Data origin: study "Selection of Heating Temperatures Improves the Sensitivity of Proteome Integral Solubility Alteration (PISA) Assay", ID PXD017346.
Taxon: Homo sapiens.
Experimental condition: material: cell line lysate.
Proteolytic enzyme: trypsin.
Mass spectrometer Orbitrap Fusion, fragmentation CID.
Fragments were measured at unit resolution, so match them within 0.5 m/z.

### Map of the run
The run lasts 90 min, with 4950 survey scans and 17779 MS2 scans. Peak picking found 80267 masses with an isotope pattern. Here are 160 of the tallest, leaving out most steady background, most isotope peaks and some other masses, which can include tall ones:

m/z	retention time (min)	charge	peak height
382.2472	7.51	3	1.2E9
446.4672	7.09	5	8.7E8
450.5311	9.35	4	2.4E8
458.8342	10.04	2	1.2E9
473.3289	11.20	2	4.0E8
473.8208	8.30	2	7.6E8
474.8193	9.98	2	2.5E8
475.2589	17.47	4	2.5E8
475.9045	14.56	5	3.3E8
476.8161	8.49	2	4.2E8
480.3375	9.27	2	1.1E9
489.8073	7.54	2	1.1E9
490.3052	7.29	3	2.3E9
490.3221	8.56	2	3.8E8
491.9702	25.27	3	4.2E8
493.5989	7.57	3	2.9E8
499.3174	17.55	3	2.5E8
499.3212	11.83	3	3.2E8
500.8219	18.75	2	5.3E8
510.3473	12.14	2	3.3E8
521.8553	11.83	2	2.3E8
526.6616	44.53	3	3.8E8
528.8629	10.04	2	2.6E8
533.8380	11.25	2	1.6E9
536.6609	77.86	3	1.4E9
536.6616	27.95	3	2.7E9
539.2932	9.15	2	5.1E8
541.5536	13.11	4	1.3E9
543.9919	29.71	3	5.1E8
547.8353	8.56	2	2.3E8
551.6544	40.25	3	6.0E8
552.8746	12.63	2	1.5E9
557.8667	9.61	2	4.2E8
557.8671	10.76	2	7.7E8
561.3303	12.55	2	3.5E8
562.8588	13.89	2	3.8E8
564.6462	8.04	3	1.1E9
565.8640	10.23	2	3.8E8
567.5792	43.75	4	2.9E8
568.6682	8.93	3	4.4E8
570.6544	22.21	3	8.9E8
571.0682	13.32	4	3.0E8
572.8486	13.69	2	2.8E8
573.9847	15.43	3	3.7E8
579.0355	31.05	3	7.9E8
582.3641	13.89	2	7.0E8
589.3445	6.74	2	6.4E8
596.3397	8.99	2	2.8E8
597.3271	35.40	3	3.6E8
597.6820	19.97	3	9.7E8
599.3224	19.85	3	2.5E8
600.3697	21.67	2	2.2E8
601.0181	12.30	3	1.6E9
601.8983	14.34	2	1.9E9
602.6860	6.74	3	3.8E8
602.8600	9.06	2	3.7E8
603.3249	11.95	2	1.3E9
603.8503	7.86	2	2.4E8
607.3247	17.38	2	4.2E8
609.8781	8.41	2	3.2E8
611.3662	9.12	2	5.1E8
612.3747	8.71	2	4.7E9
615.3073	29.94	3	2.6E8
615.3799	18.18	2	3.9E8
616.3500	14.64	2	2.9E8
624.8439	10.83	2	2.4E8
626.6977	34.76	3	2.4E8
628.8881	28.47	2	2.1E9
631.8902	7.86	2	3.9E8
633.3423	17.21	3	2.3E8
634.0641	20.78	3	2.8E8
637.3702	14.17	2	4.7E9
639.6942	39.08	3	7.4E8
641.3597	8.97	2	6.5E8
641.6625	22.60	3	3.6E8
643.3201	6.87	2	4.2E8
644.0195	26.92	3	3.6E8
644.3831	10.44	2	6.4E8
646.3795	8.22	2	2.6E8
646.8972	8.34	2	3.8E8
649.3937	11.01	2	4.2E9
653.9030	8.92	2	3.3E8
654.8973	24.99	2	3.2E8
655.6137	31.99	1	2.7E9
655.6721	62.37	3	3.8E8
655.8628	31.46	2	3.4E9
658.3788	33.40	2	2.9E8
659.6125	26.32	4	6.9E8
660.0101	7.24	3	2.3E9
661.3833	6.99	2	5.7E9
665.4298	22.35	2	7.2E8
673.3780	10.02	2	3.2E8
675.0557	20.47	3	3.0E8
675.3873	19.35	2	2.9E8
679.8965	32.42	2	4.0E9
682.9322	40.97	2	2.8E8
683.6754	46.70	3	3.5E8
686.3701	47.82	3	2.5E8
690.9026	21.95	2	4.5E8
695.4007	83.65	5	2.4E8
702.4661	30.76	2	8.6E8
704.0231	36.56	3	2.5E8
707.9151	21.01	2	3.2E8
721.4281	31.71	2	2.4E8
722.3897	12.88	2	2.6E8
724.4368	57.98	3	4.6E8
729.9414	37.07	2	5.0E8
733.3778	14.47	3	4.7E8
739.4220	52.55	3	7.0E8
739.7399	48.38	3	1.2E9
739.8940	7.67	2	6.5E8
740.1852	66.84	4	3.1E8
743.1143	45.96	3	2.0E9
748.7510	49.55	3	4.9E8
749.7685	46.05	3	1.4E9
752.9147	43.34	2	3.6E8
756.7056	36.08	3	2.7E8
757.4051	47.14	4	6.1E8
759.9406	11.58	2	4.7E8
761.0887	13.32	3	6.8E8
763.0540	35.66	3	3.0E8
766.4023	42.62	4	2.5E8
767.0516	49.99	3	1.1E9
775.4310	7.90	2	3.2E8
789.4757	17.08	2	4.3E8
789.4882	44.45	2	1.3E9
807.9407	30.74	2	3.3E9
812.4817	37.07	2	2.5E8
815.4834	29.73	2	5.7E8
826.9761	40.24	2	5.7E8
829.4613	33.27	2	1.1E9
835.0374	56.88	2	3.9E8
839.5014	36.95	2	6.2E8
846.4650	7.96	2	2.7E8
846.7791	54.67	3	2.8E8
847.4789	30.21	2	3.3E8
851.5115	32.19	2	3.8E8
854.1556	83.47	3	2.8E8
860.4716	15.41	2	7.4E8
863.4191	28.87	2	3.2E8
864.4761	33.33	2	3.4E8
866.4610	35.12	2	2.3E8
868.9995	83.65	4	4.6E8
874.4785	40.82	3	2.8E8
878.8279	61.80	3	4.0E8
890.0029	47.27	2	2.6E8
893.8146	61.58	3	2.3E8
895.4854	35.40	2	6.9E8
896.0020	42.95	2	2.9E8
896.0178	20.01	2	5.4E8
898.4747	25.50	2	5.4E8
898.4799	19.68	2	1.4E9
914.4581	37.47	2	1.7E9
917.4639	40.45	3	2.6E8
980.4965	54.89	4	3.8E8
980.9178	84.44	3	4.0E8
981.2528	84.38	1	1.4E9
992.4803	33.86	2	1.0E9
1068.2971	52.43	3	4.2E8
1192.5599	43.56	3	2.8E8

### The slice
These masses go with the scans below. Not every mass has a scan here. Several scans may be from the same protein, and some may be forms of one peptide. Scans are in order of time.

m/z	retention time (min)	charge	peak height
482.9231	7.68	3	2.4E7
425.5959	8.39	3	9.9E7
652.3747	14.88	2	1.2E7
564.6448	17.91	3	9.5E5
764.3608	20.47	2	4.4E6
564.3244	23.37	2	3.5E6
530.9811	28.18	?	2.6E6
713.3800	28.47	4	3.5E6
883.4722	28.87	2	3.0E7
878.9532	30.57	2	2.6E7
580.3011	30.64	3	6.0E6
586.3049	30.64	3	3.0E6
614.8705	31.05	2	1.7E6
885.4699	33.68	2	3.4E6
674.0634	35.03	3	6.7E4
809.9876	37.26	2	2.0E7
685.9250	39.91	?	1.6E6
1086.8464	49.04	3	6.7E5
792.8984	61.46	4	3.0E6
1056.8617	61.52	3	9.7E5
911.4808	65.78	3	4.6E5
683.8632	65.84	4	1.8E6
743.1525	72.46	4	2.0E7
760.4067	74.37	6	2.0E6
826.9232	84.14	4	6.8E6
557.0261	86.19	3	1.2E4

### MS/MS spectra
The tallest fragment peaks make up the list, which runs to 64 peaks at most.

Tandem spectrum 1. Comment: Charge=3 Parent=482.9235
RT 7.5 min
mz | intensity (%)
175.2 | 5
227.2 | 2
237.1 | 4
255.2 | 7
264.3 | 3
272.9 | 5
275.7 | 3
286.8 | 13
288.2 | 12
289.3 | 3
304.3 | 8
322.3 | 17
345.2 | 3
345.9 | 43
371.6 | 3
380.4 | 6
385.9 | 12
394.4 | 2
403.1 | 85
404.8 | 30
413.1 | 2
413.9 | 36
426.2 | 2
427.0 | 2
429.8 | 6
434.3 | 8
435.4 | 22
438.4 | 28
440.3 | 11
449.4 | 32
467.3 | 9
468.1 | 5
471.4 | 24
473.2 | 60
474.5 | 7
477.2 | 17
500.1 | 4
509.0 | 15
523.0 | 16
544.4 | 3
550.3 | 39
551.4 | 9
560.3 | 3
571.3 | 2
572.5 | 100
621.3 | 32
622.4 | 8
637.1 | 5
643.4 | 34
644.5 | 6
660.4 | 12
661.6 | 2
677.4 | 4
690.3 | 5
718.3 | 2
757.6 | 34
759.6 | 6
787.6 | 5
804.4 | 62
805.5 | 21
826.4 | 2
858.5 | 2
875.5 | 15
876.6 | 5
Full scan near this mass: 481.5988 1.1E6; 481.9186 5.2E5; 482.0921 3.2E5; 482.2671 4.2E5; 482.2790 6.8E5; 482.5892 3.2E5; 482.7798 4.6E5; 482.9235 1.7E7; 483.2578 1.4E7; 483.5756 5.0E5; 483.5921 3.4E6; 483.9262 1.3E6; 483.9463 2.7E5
Peaks accounted for: none
ID: unidentified

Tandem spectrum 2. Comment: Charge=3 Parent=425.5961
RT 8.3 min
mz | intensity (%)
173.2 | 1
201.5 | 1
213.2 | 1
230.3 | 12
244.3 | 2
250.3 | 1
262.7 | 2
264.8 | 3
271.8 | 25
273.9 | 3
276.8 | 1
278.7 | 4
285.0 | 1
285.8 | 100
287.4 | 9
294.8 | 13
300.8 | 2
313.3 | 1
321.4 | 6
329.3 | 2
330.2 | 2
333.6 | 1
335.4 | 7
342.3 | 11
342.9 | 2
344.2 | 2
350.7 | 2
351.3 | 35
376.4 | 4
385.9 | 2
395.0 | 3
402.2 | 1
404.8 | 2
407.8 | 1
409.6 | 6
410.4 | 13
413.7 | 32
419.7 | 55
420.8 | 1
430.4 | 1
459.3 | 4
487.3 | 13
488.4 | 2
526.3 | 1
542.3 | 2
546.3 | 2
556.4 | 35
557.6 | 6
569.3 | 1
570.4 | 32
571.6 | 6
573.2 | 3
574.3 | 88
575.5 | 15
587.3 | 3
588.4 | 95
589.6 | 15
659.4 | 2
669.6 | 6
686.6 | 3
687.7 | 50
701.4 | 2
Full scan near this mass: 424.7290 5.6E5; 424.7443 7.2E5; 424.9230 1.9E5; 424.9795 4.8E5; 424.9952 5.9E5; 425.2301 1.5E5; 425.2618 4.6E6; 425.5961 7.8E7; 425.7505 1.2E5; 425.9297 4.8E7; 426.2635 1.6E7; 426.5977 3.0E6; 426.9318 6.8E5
Peaks accounted for: 376.4 (y1), 574.3 (y3), 687.7 (y4), 344.2 (y4++), 395.0 (y5++), 487.3 (b2), 588.4 (b3), 294.8 (b3++), 701.4 (b4), 351.3 (b4++), 570.4 (b3-H2O), 342.3 (b4-H2O++), 419.7 (precursor-H2O+++), 488.4 (b2 isotope), 571.6 (b3-H2O isotope), 575.5 (y3 isotope)
ID: (+229.16)-EQTLPTK(+229.16) - probable
Protein: Homeobox protein DBX1 (DBX1, A6NMT0)

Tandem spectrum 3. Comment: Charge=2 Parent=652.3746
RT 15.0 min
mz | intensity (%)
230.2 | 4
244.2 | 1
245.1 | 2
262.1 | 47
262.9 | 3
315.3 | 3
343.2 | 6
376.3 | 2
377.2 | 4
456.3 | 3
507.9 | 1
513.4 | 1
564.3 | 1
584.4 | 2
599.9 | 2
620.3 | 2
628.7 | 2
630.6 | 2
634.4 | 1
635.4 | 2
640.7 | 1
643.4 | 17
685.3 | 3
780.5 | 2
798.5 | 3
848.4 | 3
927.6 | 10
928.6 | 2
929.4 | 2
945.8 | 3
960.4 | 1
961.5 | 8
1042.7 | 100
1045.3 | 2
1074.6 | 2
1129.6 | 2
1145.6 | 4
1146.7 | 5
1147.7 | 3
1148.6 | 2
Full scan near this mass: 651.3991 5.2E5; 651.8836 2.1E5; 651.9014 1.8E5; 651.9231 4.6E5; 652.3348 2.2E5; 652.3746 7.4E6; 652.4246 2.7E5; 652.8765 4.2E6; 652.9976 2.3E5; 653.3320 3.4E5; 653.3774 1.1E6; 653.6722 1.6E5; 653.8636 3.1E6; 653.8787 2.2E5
Peaks accounted for: 262.1 (y2), 961.5 (y8), 343.2 (b1), 1042.7 (b7), 1129.6 (b8), 245.1 (y2-NH3), 315.3 (a1)
ID: (+229.16)-ISLQQ(+0.98)ELSR - possible or (+229.16)-ISLQ(+0.98)QELSR - unlikely
Localization is not certain.
Protein: Golgin subfamily A member 4 (GOLGA4, Q13439), if the peptide is right

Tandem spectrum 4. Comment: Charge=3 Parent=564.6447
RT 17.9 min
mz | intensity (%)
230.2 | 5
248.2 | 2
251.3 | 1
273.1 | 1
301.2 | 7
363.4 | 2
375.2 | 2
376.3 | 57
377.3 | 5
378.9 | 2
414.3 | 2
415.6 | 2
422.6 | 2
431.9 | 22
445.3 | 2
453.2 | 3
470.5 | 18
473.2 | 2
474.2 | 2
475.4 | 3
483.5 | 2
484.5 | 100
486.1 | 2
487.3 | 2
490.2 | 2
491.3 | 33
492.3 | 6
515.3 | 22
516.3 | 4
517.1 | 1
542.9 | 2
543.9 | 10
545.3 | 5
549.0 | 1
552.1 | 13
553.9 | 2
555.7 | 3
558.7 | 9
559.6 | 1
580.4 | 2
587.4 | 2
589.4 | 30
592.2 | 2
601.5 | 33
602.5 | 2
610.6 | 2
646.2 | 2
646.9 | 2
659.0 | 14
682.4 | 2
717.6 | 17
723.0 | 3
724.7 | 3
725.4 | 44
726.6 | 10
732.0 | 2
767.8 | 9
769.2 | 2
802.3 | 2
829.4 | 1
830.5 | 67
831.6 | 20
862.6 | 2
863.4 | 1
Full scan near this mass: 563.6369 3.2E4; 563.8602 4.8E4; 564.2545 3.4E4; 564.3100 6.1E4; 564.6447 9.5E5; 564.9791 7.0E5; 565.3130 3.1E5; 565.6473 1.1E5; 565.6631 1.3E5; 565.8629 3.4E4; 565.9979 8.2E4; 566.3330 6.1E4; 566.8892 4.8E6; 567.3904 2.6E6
Peaks accounted for: 376.3 (y1), 491.3 (y2), 725.4 (y4), 862.6 (y5), 589.4 (y8++), 646.9 (y9++), 515.3 (b3), 646.2 (b4), 830.5 (b6), 484.5 (b7++), 601.5 (b9++), 659.0 (b10++), 473.2 (y2-H2O), 545.3 (y3-NH3), 475.4 (b7-H2O++), 301.2 (a1), 431.9 (y5++ or y9+++), 558.7 (precursor-H2O+++), 377.3 (y1 isotope), 492.3 (y2 isotope), 516.3 (b3 isotope), 726.6 (y4 isotope), 831.6 (b6 isotope), 863.4 (y5 isotope)
ID: (+229.16)-VADMALHYAN(+0.98)K(+229.16) - confident
Protein: T-complex protein 1 subunit theta (CCT8, P50990)

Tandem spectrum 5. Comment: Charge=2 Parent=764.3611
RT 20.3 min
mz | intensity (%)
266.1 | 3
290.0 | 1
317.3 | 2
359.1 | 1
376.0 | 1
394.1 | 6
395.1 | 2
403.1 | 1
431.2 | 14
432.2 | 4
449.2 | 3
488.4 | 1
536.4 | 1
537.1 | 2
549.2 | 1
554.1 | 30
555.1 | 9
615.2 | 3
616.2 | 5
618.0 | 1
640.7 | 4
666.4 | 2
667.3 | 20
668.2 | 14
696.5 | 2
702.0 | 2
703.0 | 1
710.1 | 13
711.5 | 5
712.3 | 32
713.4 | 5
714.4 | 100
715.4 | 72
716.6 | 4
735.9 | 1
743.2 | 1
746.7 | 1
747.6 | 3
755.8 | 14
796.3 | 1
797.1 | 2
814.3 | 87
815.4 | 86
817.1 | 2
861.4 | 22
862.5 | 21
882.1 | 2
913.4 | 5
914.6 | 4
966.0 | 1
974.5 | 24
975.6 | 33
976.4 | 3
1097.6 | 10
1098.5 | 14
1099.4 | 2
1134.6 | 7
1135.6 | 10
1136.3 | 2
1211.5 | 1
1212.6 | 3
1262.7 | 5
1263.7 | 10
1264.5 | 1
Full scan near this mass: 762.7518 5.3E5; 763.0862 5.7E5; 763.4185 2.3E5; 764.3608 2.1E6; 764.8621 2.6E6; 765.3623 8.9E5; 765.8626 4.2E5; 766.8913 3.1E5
Peaks accounted for: 266.1 (y2), 394.1 (y3), 554.1 (y4), 667.3 (y5), 814.3 (y6), 913.4 (y7), 1097.6 (y9), 317.3 (b1), 431.2 (b2), 615.2 (b4), 714.4 (b5), 861.4 (b6), 974.5 (b7), 1134.6 (b8), 1262.7 (b9), 395.1 (y3 isotope), 432.2 (b2 isotope), 555.1 (y4 isotope)
ID: (+229.16)-SNPSVFLC(+57.02)QC(+57.02)S - confident
Protein: Proteasome assembly chaperone 1 (PSMG1, O95456)

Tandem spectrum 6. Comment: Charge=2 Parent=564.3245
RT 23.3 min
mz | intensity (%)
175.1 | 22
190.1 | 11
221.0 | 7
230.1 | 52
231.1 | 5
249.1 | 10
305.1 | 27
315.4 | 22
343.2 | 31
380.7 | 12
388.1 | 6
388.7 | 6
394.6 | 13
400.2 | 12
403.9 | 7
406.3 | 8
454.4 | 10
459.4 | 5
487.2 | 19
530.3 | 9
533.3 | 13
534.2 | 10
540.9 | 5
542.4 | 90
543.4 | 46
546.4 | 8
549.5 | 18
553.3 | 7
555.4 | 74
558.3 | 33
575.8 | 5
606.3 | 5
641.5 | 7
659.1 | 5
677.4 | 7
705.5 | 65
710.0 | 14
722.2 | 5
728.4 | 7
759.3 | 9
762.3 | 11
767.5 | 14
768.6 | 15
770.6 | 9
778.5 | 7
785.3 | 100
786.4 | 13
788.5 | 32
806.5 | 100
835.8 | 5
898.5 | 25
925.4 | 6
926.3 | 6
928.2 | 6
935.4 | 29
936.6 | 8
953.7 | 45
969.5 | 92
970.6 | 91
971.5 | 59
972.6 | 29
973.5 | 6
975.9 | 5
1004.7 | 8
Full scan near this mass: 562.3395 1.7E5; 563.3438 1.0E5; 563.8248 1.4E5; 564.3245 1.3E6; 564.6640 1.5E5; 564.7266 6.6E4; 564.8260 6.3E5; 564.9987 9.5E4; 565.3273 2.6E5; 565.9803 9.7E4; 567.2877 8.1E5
Peaks accounted for: 175.1 (y1), 728.4 (y6), 785.3 (y7), 343.2 (b1), 400.2 (b2), 487.2 (b3), 558.3 (b4), 705.5 (b5), 806.5 (b6), 305.1 (y2-NH3), 553.3 (y4-NH3), 935.4 (b7-H2O), 459.4 (a3), 530.3 (a4), 677.4 (a5), 778.5 (a6), 555.4 (precursor-H2O++), 786.4 (y7 isotope), 936.6 (b7-H2O isotope)
ID: (+229.16)-LGSAFTFR - confident
Protein: Kinesin-like protein KIF1B (KIF1B, O60333)

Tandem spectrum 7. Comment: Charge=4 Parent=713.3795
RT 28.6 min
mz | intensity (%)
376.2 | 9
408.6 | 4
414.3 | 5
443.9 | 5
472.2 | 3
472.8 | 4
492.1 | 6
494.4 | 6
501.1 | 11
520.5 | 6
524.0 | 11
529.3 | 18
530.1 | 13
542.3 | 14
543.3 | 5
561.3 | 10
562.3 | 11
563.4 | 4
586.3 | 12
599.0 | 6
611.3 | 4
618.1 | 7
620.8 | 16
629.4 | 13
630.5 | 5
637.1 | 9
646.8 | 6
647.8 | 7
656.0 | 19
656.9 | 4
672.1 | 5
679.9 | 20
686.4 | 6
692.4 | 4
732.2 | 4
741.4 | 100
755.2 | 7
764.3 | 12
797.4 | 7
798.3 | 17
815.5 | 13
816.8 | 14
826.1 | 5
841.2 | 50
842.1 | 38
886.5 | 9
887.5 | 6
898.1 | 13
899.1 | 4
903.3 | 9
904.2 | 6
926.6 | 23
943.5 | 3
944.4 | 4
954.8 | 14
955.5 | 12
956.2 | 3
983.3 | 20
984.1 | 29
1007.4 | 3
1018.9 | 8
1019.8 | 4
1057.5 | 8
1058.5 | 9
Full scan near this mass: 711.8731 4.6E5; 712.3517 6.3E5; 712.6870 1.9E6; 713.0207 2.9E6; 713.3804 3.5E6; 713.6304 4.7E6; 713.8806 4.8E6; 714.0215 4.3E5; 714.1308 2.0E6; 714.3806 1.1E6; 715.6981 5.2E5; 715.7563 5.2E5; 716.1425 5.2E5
Peaks accounted for: 376.2 (y1), 562.3 (y2), 524.0 (y6++), 841.2 (y12++), 561.3 (y12+++), 954.8 (y15++), 983.3 (y16++), 656.0 (y16+++), 1018.9 (y17++), 414.3 (b2), 542.3 (b3), 686.4 (b5), 815.5 (b6), 886.5 (b7), 943.5 (b8), 1057.5 (b10), 586.3 (b11++), 903.3 (b17++), 798.3 (b6-NH3), 629.4 (b4 or b12++), 543.3 (b3 isotope), 563.4 (y2 isotope), 887.5 (b7 isotope)
ID: (+229.16)-ALQSGEAGGGLSLPHAEAHEFWK(+229.16) - confident
Protein: Nonsense-mediated mRNA decay factor SMG8 (SMG8, Q8ND04)

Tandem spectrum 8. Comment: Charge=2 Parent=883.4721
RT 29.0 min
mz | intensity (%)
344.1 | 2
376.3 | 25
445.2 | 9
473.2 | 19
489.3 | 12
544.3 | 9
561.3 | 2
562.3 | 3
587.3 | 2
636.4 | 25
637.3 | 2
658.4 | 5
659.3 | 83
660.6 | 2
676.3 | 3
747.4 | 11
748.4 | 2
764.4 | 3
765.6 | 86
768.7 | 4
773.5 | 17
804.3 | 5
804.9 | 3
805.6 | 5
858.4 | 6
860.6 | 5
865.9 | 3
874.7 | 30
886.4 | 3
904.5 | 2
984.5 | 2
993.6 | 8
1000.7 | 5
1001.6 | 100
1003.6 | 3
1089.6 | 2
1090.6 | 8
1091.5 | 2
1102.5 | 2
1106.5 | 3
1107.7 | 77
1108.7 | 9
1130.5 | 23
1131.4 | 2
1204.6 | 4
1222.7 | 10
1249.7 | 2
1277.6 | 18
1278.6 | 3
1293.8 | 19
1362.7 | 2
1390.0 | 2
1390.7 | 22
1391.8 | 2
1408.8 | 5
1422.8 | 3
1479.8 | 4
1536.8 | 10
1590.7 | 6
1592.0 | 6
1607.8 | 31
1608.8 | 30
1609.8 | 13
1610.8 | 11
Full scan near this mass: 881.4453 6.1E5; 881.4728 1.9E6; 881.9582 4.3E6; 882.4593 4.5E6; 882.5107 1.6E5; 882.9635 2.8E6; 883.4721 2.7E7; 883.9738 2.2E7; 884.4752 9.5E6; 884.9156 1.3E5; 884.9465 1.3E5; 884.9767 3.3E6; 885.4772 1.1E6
Peaks accounted for: 376.3 (y1), 489.3 (y2), 636.4 (y3), 765.6 (y4), 993.6 (y6), 1107.7 (y7), 1222.7 (y8), 1293.8 (y9), 1422.8 (y10), 1479.8 (y11), 473.2 (b3), 544.3 (b4), 659.3 (b5), 773.5 (b6), 886.4 (b7), 1001.6 (b8), 1130.5 (b9), 1277.6 (b10), 1390.7 (b11), 747.4 (y4-H2O), 1089.6 (y7-H2O), 1090.6 (y7-NH3), 1204.6 (y8-H2O), 984.5 (b8-NH3), 445.2 (a3), 858.4 (a7), 1102.5 (a9), 1249.7 (a10), 1362.7 (a11), 874.7 (precursor-H2O++), 637.3 (y3 isotope), 748.4 (y4-H2O isotope), 1091.5 (y7-NH3 isotope), 1108.7 (y7 isotope), 1131.4 (b9 isotope), 1278.6 (b10 isotope), 1391.8 (b11 isotope)
ID: (+229.16)-GGEADNLDEFLK(+229.16) - confident
Protein: Double-strand-break repair protein rad21 homolog (RAD21, O60216)

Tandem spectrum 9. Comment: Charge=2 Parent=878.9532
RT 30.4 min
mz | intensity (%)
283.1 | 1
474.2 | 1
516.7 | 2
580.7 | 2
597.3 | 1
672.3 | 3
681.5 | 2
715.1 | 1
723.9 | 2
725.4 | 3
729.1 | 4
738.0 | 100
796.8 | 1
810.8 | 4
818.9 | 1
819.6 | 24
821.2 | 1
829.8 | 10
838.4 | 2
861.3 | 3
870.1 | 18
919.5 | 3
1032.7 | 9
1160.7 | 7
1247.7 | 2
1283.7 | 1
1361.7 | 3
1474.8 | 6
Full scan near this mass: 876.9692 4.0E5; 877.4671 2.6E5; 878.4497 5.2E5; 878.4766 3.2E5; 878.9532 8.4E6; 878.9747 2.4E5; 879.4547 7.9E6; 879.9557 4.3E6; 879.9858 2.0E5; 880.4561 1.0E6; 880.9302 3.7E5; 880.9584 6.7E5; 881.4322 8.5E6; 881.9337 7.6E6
Peaks accounted for: 283.1 (y2), 597.3 (y5), 725.4 (y6), 1283.7 (y11), 919.5 (b6), 1032.7 (b7), 1160.7 (b8), 1247.7 (b9), 1361.7 (b10), 1474.8 (b11), 870.1 (precursor-H2O++)
ID: (+229.16)-LMTTNEIQSNIYT - confident
Protein: Proteasome assembly chaperone 1 (PSMG1, O95456)

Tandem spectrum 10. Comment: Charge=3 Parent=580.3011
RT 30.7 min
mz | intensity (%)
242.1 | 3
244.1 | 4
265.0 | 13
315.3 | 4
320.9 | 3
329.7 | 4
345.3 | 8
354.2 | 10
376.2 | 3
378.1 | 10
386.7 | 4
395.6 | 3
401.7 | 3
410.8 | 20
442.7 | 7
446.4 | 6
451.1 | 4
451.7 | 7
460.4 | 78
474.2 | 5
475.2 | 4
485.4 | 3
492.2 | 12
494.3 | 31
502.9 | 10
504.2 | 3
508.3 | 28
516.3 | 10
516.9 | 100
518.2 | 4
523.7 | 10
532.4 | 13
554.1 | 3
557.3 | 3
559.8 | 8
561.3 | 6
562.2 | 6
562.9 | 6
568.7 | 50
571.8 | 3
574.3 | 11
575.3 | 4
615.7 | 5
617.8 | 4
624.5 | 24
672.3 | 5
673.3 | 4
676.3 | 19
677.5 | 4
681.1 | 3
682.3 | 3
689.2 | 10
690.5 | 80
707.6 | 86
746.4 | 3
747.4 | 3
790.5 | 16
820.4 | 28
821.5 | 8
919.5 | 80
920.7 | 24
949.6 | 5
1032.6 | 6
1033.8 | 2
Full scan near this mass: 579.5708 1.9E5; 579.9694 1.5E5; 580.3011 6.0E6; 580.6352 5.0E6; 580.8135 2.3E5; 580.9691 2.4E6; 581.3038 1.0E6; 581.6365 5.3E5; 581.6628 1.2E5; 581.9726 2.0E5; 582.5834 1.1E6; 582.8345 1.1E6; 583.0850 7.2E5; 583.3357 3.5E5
Against scan 9, this peptide measures about 18.01 Da lighter. Recurring here: scan 9's b6 and b7. Moved by the same mass: scan 9's y2 to 265.0, y6 to 707.6.
Peaks accounted for: 265.0 (y2), 378.1 (y3), 492.2 (y4), 707.6 (y6), 820.4 (y7), 949.6 (y8), 676.3 (b4), 790.5 (b5), 919.5 (b6), 460.4 (b6++), 1032.6 (b7), 516.9 (b7++), 624.5 (b9++), 561.3 (y5-H2O), 557.3 (b3-H2O), 315.3 (a1), 574.3 (precursor-H2O+++), 677.5 (b4 isotope), 821.5 (y7 isotope), 920.7 (b6 isotope), 1033.8 (b7 isotope)
ID: (+229.16)-LMTTNEIQSNIYT(-18.01) - likely or (+229.16)-LMTTNEIQS(-18.01)NIYT - unlikely
Localization is not certain.
Protein: Proteasome assembly chaperone 1 (PSMG1, O95456)

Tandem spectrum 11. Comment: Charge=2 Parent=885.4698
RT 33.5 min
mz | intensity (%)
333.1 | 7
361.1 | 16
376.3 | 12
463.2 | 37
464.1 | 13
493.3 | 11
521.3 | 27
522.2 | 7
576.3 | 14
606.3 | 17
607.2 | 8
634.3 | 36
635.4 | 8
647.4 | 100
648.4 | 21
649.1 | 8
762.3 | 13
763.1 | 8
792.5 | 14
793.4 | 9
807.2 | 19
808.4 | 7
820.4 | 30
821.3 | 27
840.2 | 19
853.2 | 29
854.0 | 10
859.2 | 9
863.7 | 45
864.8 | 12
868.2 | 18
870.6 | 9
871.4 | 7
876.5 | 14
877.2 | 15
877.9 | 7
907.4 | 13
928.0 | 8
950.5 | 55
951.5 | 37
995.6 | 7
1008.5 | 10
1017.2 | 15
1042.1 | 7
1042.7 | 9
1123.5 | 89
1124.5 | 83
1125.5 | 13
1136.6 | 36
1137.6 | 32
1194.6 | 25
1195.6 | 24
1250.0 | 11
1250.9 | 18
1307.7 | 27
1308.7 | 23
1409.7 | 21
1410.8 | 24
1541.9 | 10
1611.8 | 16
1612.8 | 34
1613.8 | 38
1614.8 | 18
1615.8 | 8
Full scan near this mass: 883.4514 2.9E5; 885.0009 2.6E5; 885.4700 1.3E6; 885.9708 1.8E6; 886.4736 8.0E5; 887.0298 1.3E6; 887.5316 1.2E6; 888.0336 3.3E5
Peaks accounted for: 376.3 (y1), 463.2 (y2), 576.3 (y3), 647.4 (y4), 863.7 (y6), 950.5 (y7), 1136.6 (y8), 1409.7 (y10), 361.1 (b1), 521.3 (b2), 634.3 (b3), 820.4 (b4), 907.4 (b5), 1008.5 (b6), 1123.5 (b7), 1194.6 (b8), 1307.7 (b9), 333.1 (a1), 493.3 (a2), 606.3 (a3), 792.5 (a4), 876.5 (precursor-H2O++), 464.1 (y2 isotope), 522.2 (b2 isotope), 635.4 (b3 isotope), 648.4 (y4 isotope), 864.8 (y6 isotope), 951.5 (y7 isotope), 1137.6 (y8 isotope), 1308.7 (b9 isotope)
ID: (+229.16)-MC(+57.02)LWSTDAISK(+229.16) - confident
Protein: Hsp90 co-chaperone Cdc37-like 1 (CDC37L1, Q7L3B6)

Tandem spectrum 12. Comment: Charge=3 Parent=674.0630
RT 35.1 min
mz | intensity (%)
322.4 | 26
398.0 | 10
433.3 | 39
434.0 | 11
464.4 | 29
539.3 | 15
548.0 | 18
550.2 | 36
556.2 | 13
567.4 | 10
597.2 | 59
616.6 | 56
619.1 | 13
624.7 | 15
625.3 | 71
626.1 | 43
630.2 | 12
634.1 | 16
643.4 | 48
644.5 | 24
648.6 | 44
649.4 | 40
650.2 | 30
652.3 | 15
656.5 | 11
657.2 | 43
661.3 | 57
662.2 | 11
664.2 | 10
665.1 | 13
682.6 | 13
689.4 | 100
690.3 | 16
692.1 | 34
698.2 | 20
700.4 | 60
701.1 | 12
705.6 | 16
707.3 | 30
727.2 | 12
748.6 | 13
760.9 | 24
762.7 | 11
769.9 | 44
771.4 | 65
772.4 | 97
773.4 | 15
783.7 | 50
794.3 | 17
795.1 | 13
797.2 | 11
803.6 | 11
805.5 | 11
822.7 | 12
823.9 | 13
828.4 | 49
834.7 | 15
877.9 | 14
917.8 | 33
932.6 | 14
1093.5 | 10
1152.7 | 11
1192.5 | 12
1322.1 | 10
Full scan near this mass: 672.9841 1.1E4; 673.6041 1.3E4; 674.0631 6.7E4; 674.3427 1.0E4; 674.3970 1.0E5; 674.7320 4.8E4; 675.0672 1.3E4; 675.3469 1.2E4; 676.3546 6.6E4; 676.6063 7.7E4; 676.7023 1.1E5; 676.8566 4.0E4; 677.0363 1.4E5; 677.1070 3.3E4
Peaks accounted for: 433.3 (y2), 643.4 (y4), 322.4 (y4++), 700.4 (y5), 828.4 (y6), 464.4 (y7++), 1152.7 (y9), 682.6 (y11++), 657.2 (b3), 771.4 (b4), 1093.5 (b7), 1192.5 (b8), 597.2 (b8++), 661.3 (b9++), 689.4 (b10++), 794.3 (b12++), 625.3 (y10++ or y4-H2O), 644.5 (y4 isotope)
ID: (+229.16)-QLWNPPQVQGPLGK(+229.16) - confident
Protein: Nonsense-mediated mRNA decay factor SMG7 (SMG7, Q92540)

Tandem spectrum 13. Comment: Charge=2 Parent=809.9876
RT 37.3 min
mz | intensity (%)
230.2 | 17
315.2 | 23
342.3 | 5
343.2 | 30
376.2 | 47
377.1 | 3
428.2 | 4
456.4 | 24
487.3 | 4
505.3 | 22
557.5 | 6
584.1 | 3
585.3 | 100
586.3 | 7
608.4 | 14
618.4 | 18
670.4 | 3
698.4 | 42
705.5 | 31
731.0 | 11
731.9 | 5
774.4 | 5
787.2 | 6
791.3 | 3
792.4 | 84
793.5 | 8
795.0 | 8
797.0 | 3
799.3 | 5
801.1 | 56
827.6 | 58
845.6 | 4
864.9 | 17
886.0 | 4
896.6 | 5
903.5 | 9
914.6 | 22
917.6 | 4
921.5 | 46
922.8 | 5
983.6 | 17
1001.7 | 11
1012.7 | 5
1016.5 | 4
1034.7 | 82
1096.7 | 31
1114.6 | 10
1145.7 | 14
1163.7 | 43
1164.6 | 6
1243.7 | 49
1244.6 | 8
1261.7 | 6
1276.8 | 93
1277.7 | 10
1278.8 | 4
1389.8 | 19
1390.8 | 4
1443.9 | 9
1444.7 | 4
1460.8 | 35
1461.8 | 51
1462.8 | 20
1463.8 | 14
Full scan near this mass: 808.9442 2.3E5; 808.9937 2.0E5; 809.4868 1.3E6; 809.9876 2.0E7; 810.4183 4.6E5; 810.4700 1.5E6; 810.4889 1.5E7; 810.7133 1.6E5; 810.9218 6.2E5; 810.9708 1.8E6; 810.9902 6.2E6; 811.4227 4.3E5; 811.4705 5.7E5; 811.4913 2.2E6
Peaks accounted for: 376.2 (y1), 505.3 (y2), 618.4 (y3), 705.5 (y4), 792.4 (y5), 921.5 (y6), 1034.7 (y7), 1163.7 (y8), 1276.8 (y9), 343.2 (b1), 456.4 (b2), 585.3 (b3), 698.4 (b4), 827.6 (b5), 914.6 (b6), 1001.7 (b7), 1114.6 (b8), 1243.7 (b9), 487.3 (y2-H2O), 774.4 (y5-H2O), 903.5 (y6-H2O), 1016.5 (y7-H2O), 1145.7 (y8-H2O), 896.6 (b6-H2O), 983.6 (b7-H2O), 1096.7 (b8-H2O), 315.2 (a1), 428.2 (a2), 557.5 (a3), 670.4 (a4), 801.1 (precursor-H2O++), 377.1 (y1 isotope), 586.3 (b3 isotope), 793.5 (y5 isotope), 1164.6 (y8 isotope), 1244.6 (b9 isotope), 1277.7 (y9 isotope)
ID: (+229.16)-ILELESSLEK(+229.16) - confident
Protein: Golgin subfamily A member 4 (GOLGA4, Q13439)

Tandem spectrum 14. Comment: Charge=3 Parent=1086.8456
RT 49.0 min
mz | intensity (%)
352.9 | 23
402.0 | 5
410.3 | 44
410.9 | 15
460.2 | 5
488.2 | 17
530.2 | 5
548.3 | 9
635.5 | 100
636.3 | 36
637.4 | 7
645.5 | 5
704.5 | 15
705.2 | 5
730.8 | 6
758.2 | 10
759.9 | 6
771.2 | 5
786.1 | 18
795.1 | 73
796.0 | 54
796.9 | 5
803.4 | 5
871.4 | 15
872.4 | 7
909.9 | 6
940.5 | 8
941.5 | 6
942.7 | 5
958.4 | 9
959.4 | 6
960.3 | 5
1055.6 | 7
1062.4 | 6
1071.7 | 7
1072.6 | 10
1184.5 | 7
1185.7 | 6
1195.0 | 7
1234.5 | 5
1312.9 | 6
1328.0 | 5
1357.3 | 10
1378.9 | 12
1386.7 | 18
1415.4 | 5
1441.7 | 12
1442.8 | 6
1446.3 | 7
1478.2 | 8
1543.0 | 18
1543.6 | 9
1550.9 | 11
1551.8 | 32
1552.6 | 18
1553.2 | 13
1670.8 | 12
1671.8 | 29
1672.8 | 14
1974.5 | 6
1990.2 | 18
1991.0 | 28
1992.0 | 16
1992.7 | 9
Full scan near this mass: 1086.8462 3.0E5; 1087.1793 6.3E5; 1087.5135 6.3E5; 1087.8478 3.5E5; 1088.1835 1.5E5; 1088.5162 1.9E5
Peaks accounted for: 548.3 (y4), 704.5 (y5), 352.9 (y5++), 410.3 (y6++), 635.5 (y10++), 795.1 (y13++), 1195.0 (y20++), 488.2 (b2), 758.2 (b5), 871.4 (b6), 958.4 (b7), 1071.7 (b8), 1184.5 (b9), 1312.9 (b10), 1670.8 (b13), 1990.2 (b16), 1543.0 (b25++), 786.1 (y13-H2O++), 940.5 (b7-H2O), 460.2 (a2), 1441.7 (b11 or y12), 872.4 (b6 isotope), 959.4 (b7 isotope)
ID: (+229.16)-EEVGNISILQENDFGDFGMDDREIMR - confident
Protein: Double-strand-break repair protein rad21 homolog (RAD21, O60216)

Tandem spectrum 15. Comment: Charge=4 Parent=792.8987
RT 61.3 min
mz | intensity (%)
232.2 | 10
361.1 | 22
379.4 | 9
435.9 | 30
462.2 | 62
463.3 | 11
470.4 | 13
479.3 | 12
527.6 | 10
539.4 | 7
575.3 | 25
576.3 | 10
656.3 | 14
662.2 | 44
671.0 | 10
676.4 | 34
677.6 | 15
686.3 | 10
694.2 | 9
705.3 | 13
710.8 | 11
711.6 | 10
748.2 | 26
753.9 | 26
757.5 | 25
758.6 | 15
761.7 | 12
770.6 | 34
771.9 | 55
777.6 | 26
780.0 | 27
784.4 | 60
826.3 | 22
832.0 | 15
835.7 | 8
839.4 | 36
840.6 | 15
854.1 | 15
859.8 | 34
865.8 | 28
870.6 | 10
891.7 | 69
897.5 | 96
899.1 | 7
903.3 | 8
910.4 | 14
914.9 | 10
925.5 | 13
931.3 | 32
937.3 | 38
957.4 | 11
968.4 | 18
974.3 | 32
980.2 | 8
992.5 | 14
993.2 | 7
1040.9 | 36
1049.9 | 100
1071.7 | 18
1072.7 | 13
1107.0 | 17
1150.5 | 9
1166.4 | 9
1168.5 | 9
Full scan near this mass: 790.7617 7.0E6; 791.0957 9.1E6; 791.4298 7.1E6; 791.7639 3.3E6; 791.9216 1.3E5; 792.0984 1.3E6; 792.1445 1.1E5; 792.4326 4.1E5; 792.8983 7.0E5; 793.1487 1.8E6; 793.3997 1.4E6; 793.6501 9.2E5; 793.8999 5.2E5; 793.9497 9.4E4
Peaks accounted for: 232.2 (y2), 361.1 (y3), 462.2 (y4), 575.3 (y5), 676.4 (y6), 839.4 (y7), 910.4 (y8), 1168.5 (y10), 1049.9 (y19++), 539.4 (b3), 686.3 (b4), 757.5 (b5), 870.6 (b6), 1071.7 (b8), 770.6 (b13++), 671.0 (y12++ or b11++), 914.9 (y16++ or b15++), 463.3 (y4 isotope), 576.3 (y5 isotope), 758.6 (b5 isotope), 840.6 (y7 isotope), 1072.7 (b8 isotope)
ID: (+229.16)-PVIFALSNPTAQAEC(+57.02)TAEEAYTLTEGR - confident
Protein: NAD-dependent malic enzyme, mitochondrial (ME2, P23368)

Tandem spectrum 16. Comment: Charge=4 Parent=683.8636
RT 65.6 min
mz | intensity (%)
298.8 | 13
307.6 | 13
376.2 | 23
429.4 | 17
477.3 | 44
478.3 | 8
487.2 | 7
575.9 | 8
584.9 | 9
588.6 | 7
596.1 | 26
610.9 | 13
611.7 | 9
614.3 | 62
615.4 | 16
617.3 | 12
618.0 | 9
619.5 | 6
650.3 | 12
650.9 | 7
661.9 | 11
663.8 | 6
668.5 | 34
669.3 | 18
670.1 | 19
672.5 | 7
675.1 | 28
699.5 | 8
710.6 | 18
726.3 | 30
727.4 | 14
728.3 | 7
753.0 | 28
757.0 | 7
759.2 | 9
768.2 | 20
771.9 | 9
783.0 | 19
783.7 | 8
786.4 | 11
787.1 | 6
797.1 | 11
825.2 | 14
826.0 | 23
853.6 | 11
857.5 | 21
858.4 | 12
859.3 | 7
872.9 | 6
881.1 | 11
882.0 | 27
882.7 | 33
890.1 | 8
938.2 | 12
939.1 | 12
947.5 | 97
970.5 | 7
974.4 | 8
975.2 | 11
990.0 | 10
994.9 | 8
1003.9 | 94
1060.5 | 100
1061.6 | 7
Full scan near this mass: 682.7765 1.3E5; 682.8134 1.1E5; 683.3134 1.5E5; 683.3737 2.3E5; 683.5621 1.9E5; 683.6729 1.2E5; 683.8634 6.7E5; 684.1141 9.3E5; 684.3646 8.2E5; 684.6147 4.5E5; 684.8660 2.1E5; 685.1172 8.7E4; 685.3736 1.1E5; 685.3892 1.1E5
Peaks accounted for: 376.2 (y1), 477.3 (y2), 614.3 (y3), 307.6 (y3++), 727.4 (y4), 584.9 (y8++), 710.6 (y11++), 825.2 (y13++), 882.0 (y14++), 726.3 (b5), 857.5 (b6), 970.5 (b7), 783.0 (b13++), 890.1 (b15++), 1060.5 (b18++), 872.9 (y14-H2O++), 1003.9 (y16++ or b17++), 478.3 (y2 isotope), 615.4 (y3 isotope), 728.3 (y4 isotope), 858.4 (b6 isotope)
ID: (+229.16)-DGPLNMILDDGGDLTNLIHTK(+229.16) and a sodium ion in place of a proton (+21.982 Da), position not fixed by the fragments - probable
Protein: Adenosylhomocysteinase (AHCY, P23526)

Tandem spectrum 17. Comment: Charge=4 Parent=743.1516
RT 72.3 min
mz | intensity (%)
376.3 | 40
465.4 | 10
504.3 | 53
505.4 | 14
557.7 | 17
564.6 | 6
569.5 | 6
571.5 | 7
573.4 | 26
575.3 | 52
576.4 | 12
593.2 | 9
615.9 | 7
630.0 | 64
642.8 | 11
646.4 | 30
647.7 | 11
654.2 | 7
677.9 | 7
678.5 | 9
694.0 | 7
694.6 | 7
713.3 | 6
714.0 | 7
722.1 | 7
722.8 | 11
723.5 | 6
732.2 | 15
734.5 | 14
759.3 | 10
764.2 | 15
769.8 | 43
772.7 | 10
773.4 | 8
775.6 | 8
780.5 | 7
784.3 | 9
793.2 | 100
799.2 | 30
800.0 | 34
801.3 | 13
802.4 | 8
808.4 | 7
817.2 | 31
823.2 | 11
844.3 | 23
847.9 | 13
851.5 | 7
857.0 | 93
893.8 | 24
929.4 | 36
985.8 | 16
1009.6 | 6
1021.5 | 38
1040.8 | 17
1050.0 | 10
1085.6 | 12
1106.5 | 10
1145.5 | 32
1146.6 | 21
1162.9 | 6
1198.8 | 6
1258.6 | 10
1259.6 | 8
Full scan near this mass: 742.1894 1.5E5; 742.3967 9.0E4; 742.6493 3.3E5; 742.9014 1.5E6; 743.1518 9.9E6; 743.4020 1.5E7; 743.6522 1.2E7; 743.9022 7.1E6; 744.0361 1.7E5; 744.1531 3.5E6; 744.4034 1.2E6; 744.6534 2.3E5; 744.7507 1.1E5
Peaks accounted for: 376.3 (y1), 504.3 (y2), 575.3 (y3), 646.4 (y4), 759.3 (y5), 465.4 (y7++), 677.9 (y12++), 713.3 (y13++), 764.2 (y14++), 857.0 (y16++), 1085.6 (y20++), 654.2 (b3), 801.3 (b4), 1145.5 (b7), 1258.6 (b8), 808.4 (b12++), 844.3 (b13++), 929.4 (b15++), 1021.5 (b17++), 1050.0 (b18++), 1106.5 (b19++), 505.4 (y2 isotope), 576.4 (y3 isotope), 802.4 (b4 isotope), 1146.6 (b7 isotope), 1259.6 (b8 isotope)
ID: (+229.16)-YC(+57.02)TFNDDIQGTAAVALAGLLAAQK(+229.16) - confident
Protein: NAD-dependent malic enzyme, mitochondrial (ME2, P23368)

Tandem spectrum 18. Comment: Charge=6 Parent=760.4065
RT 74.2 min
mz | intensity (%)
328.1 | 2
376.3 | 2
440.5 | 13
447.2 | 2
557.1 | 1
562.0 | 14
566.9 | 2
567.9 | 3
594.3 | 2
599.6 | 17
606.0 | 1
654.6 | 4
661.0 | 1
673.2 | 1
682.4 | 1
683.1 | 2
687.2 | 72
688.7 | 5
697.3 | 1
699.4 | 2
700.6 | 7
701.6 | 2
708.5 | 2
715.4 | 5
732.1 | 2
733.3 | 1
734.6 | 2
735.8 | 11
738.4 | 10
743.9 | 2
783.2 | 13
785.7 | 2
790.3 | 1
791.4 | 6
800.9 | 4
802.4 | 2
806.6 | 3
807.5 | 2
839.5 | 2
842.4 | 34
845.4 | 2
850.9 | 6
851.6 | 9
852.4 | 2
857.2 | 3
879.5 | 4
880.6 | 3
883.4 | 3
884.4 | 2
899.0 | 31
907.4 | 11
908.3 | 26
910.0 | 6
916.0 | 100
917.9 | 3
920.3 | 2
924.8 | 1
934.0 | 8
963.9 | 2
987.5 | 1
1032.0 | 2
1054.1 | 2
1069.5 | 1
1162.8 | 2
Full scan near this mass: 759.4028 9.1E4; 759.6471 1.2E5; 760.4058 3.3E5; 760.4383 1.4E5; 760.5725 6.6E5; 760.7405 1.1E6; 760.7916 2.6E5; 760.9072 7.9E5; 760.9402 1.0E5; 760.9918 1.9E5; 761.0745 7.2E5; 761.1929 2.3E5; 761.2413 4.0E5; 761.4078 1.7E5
Peaks accounted for: 879.5 (y7), 440.5 (y7++), 783.2 (y21+++), 806.6 (y22+++), 715.4 (b5), 907.4 (b15++), 880.6 (y7 isotope)
ID: (+229.16)-AMAVLTDHPYASLTLPDDAAADC(+57.02)LFLRPGLPGVPPFLLHR - likely
Protein: Putative hydrolase DDAH2 (DDAH2, O95865), if the peptide is right

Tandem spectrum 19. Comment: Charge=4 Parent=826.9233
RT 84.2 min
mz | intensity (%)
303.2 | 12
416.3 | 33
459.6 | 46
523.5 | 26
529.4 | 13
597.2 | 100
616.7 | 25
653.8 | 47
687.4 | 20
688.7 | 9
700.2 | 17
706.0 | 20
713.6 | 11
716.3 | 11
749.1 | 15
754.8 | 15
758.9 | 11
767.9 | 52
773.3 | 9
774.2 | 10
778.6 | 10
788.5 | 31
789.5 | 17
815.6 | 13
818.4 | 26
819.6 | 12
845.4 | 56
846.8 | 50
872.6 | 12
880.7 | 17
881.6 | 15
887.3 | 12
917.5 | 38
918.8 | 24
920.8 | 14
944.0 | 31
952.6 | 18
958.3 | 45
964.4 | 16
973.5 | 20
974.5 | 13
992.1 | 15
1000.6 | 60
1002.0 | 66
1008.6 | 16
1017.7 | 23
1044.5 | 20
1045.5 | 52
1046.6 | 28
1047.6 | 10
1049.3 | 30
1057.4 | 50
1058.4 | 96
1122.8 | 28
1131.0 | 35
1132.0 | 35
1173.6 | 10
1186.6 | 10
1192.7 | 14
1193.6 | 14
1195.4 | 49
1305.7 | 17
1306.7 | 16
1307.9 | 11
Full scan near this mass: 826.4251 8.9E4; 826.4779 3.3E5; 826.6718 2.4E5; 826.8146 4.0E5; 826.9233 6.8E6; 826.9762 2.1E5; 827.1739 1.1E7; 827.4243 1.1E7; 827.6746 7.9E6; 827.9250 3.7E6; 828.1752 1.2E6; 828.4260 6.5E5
Peaks accounted for: 303.2 (y2), 416.3 (y3), 529.4 (y4), 788.5 (y7), 845.4 (y8), 973.5 (y9), 1044.5 (y10), 1173.6 (y11), 716.3 (y14++), 773.3 (y15++), 1000.6 (y19++), 1057.4 (y20++), 687.4 (b4), 818.4 (b5), 917.5 (b6), 1045.5 (b7), 1192.7 (b8), 1305.7 (b9), 1131.0 (y21++ or b18++), 789.5 (y7 isotope), 974.5 (y9 isotope), 1046.6 (b7 isotope), 1306.7 (b9 isotope)
ID: (+229.16)-NVEDMVQFINNILDGTVEAQGGDSILQR - confident
Protein: Protein disulfide-isomerase TMX3 (TMX3, Q96JJ7)

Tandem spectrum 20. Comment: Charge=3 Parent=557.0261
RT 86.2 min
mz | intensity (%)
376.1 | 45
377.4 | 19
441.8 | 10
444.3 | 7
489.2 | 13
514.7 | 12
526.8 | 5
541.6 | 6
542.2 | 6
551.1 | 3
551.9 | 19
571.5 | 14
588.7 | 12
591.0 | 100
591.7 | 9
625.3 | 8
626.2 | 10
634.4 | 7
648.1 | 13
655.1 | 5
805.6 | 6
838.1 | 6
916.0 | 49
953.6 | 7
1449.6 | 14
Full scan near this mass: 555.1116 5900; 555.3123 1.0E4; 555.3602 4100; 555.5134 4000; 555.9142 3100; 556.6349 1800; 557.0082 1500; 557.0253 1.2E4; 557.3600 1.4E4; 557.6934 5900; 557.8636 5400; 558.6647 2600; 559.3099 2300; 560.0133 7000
Peaks accounted for: none
ID: no peptide assigned

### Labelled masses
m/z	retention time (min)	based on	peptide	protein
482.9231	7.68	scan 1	not assigned	-
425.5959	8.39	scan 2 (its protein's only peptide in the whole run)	(+229.16)-EQTLPTK(+229.16)	DBX1 (rests on one peptide)
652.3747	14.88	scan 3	(+229.16)-ISLQQ(+0.98)ELSR (only a guess)	GOLGA4, if the peptide is right
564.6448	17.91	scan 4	(+229.16)-VADMALHYAN(+0.98)K(+229.16)	CCT8
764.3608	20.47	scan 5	(+229.16)-SNPSVFLC(+57.02)QC(+57.02)S	PSMG1
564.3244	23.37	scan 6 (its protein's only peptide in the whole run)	(+229.16)-LGSAFTFR	KIF1B (rests on one peptide)
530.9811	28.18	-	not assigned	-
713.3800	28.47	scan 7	(+229.16)-ALQSGEAGGGLSLPHAEAHEFWK(+229.16)	SMG8
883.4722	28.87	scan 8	(+229.16)-GGEADNLDEFLK(+229.16)	RAD21
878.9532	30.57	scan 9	(+229.16)-LMTTNEIQSNIYT	PSMG1
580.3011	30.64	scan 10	(+229.16)-LMTTNEIQSNIYT(-18.01) (site uncertain)	PSMG1
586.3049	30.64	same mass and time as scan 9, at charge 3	(+229.16)-LMTTNEIQSNIYT	PSMG1
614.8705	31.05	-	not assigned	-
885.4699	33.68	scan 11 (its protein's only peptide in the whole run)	(+229.16)-MC(+57.02)LWSTDAISK(+229.16)	CDC37L1 (rests on one peptide)
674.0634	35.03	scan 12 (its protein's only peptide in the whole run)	(+229.16)-QLWNPPQVQGPLGK(+229.16)	SMG7 (rests on one peptide)
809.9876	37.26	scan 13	(+229.16)-ILELESSLEK(+229.16)	GOLGA4
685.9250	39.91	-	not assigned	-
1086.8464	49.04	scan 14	(+229.16)-EEVGNISILQENDFGDFGMDDREIMR	RAD21
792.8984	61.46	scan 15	(+229.16)-PVIFALSNPTAQAEC(+57.02)TAEEAYTLTEGR	ME2
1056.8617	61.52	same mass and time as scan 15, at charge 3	(+229.16)-PVIFALSNPTAQAEC(+57.02)TAEEAYTLTEGR	ME2
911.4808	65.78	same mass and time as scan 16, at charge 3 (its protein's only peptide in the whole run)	(+229.16)-DGPLNMILDDGGDLTNLIHTK(+229.16) with a sodium ion in place of a proton (+21.982 Da) (unlocalised)	AHCY (rests on one peptide)
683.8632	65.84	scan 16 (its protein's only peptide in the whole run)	(+229.16)-DGPLNMILDDGGDLTNLIHTK(+229.16) with a sodium ion in place of a proton (+21.982 Da) (unlocalised)	AHCY (rests on one peptide)
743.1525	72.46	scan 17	(+229.16)-YC(+57.02)TFNDDIQGTAAVALAGLLAAQK(+229.16)	ME2
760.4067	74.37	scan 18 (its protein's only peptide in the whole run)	(+229.16)-AMAVLTDHPYASLTLPDDAAADC(+57.02)LFLRPGLPGVPPFLLHR (uncertain)	DDAH2, if the peptide is right (rests on one peptide)
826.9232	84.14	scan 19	(+229.16)-NVEDMVQFINNILDGTVEAQGGDSILQR	TMX3
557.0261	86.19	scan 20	not assigned	-

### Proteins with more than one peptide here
- Scans 5, 9 and 10: 2 peptides of Proteasome assembly chaperone 1 (PSMG1, O95456). These scans cover residues 128-138 and 276-288 of its 288 residues.
- Scans 8 and 14: 2 peptides of Double-strand-break repair protein rad21 homolog (RAD21, O60216). These scans cover residues 147-172 and 407-418 of its 631 residues.
- Scans 15 and 17: 2 peptides of NAD-dependent malic enzyme, mitochondrial (ME2, P23368). These scans cover residues 273-296 and 414-440 of its 584 residues.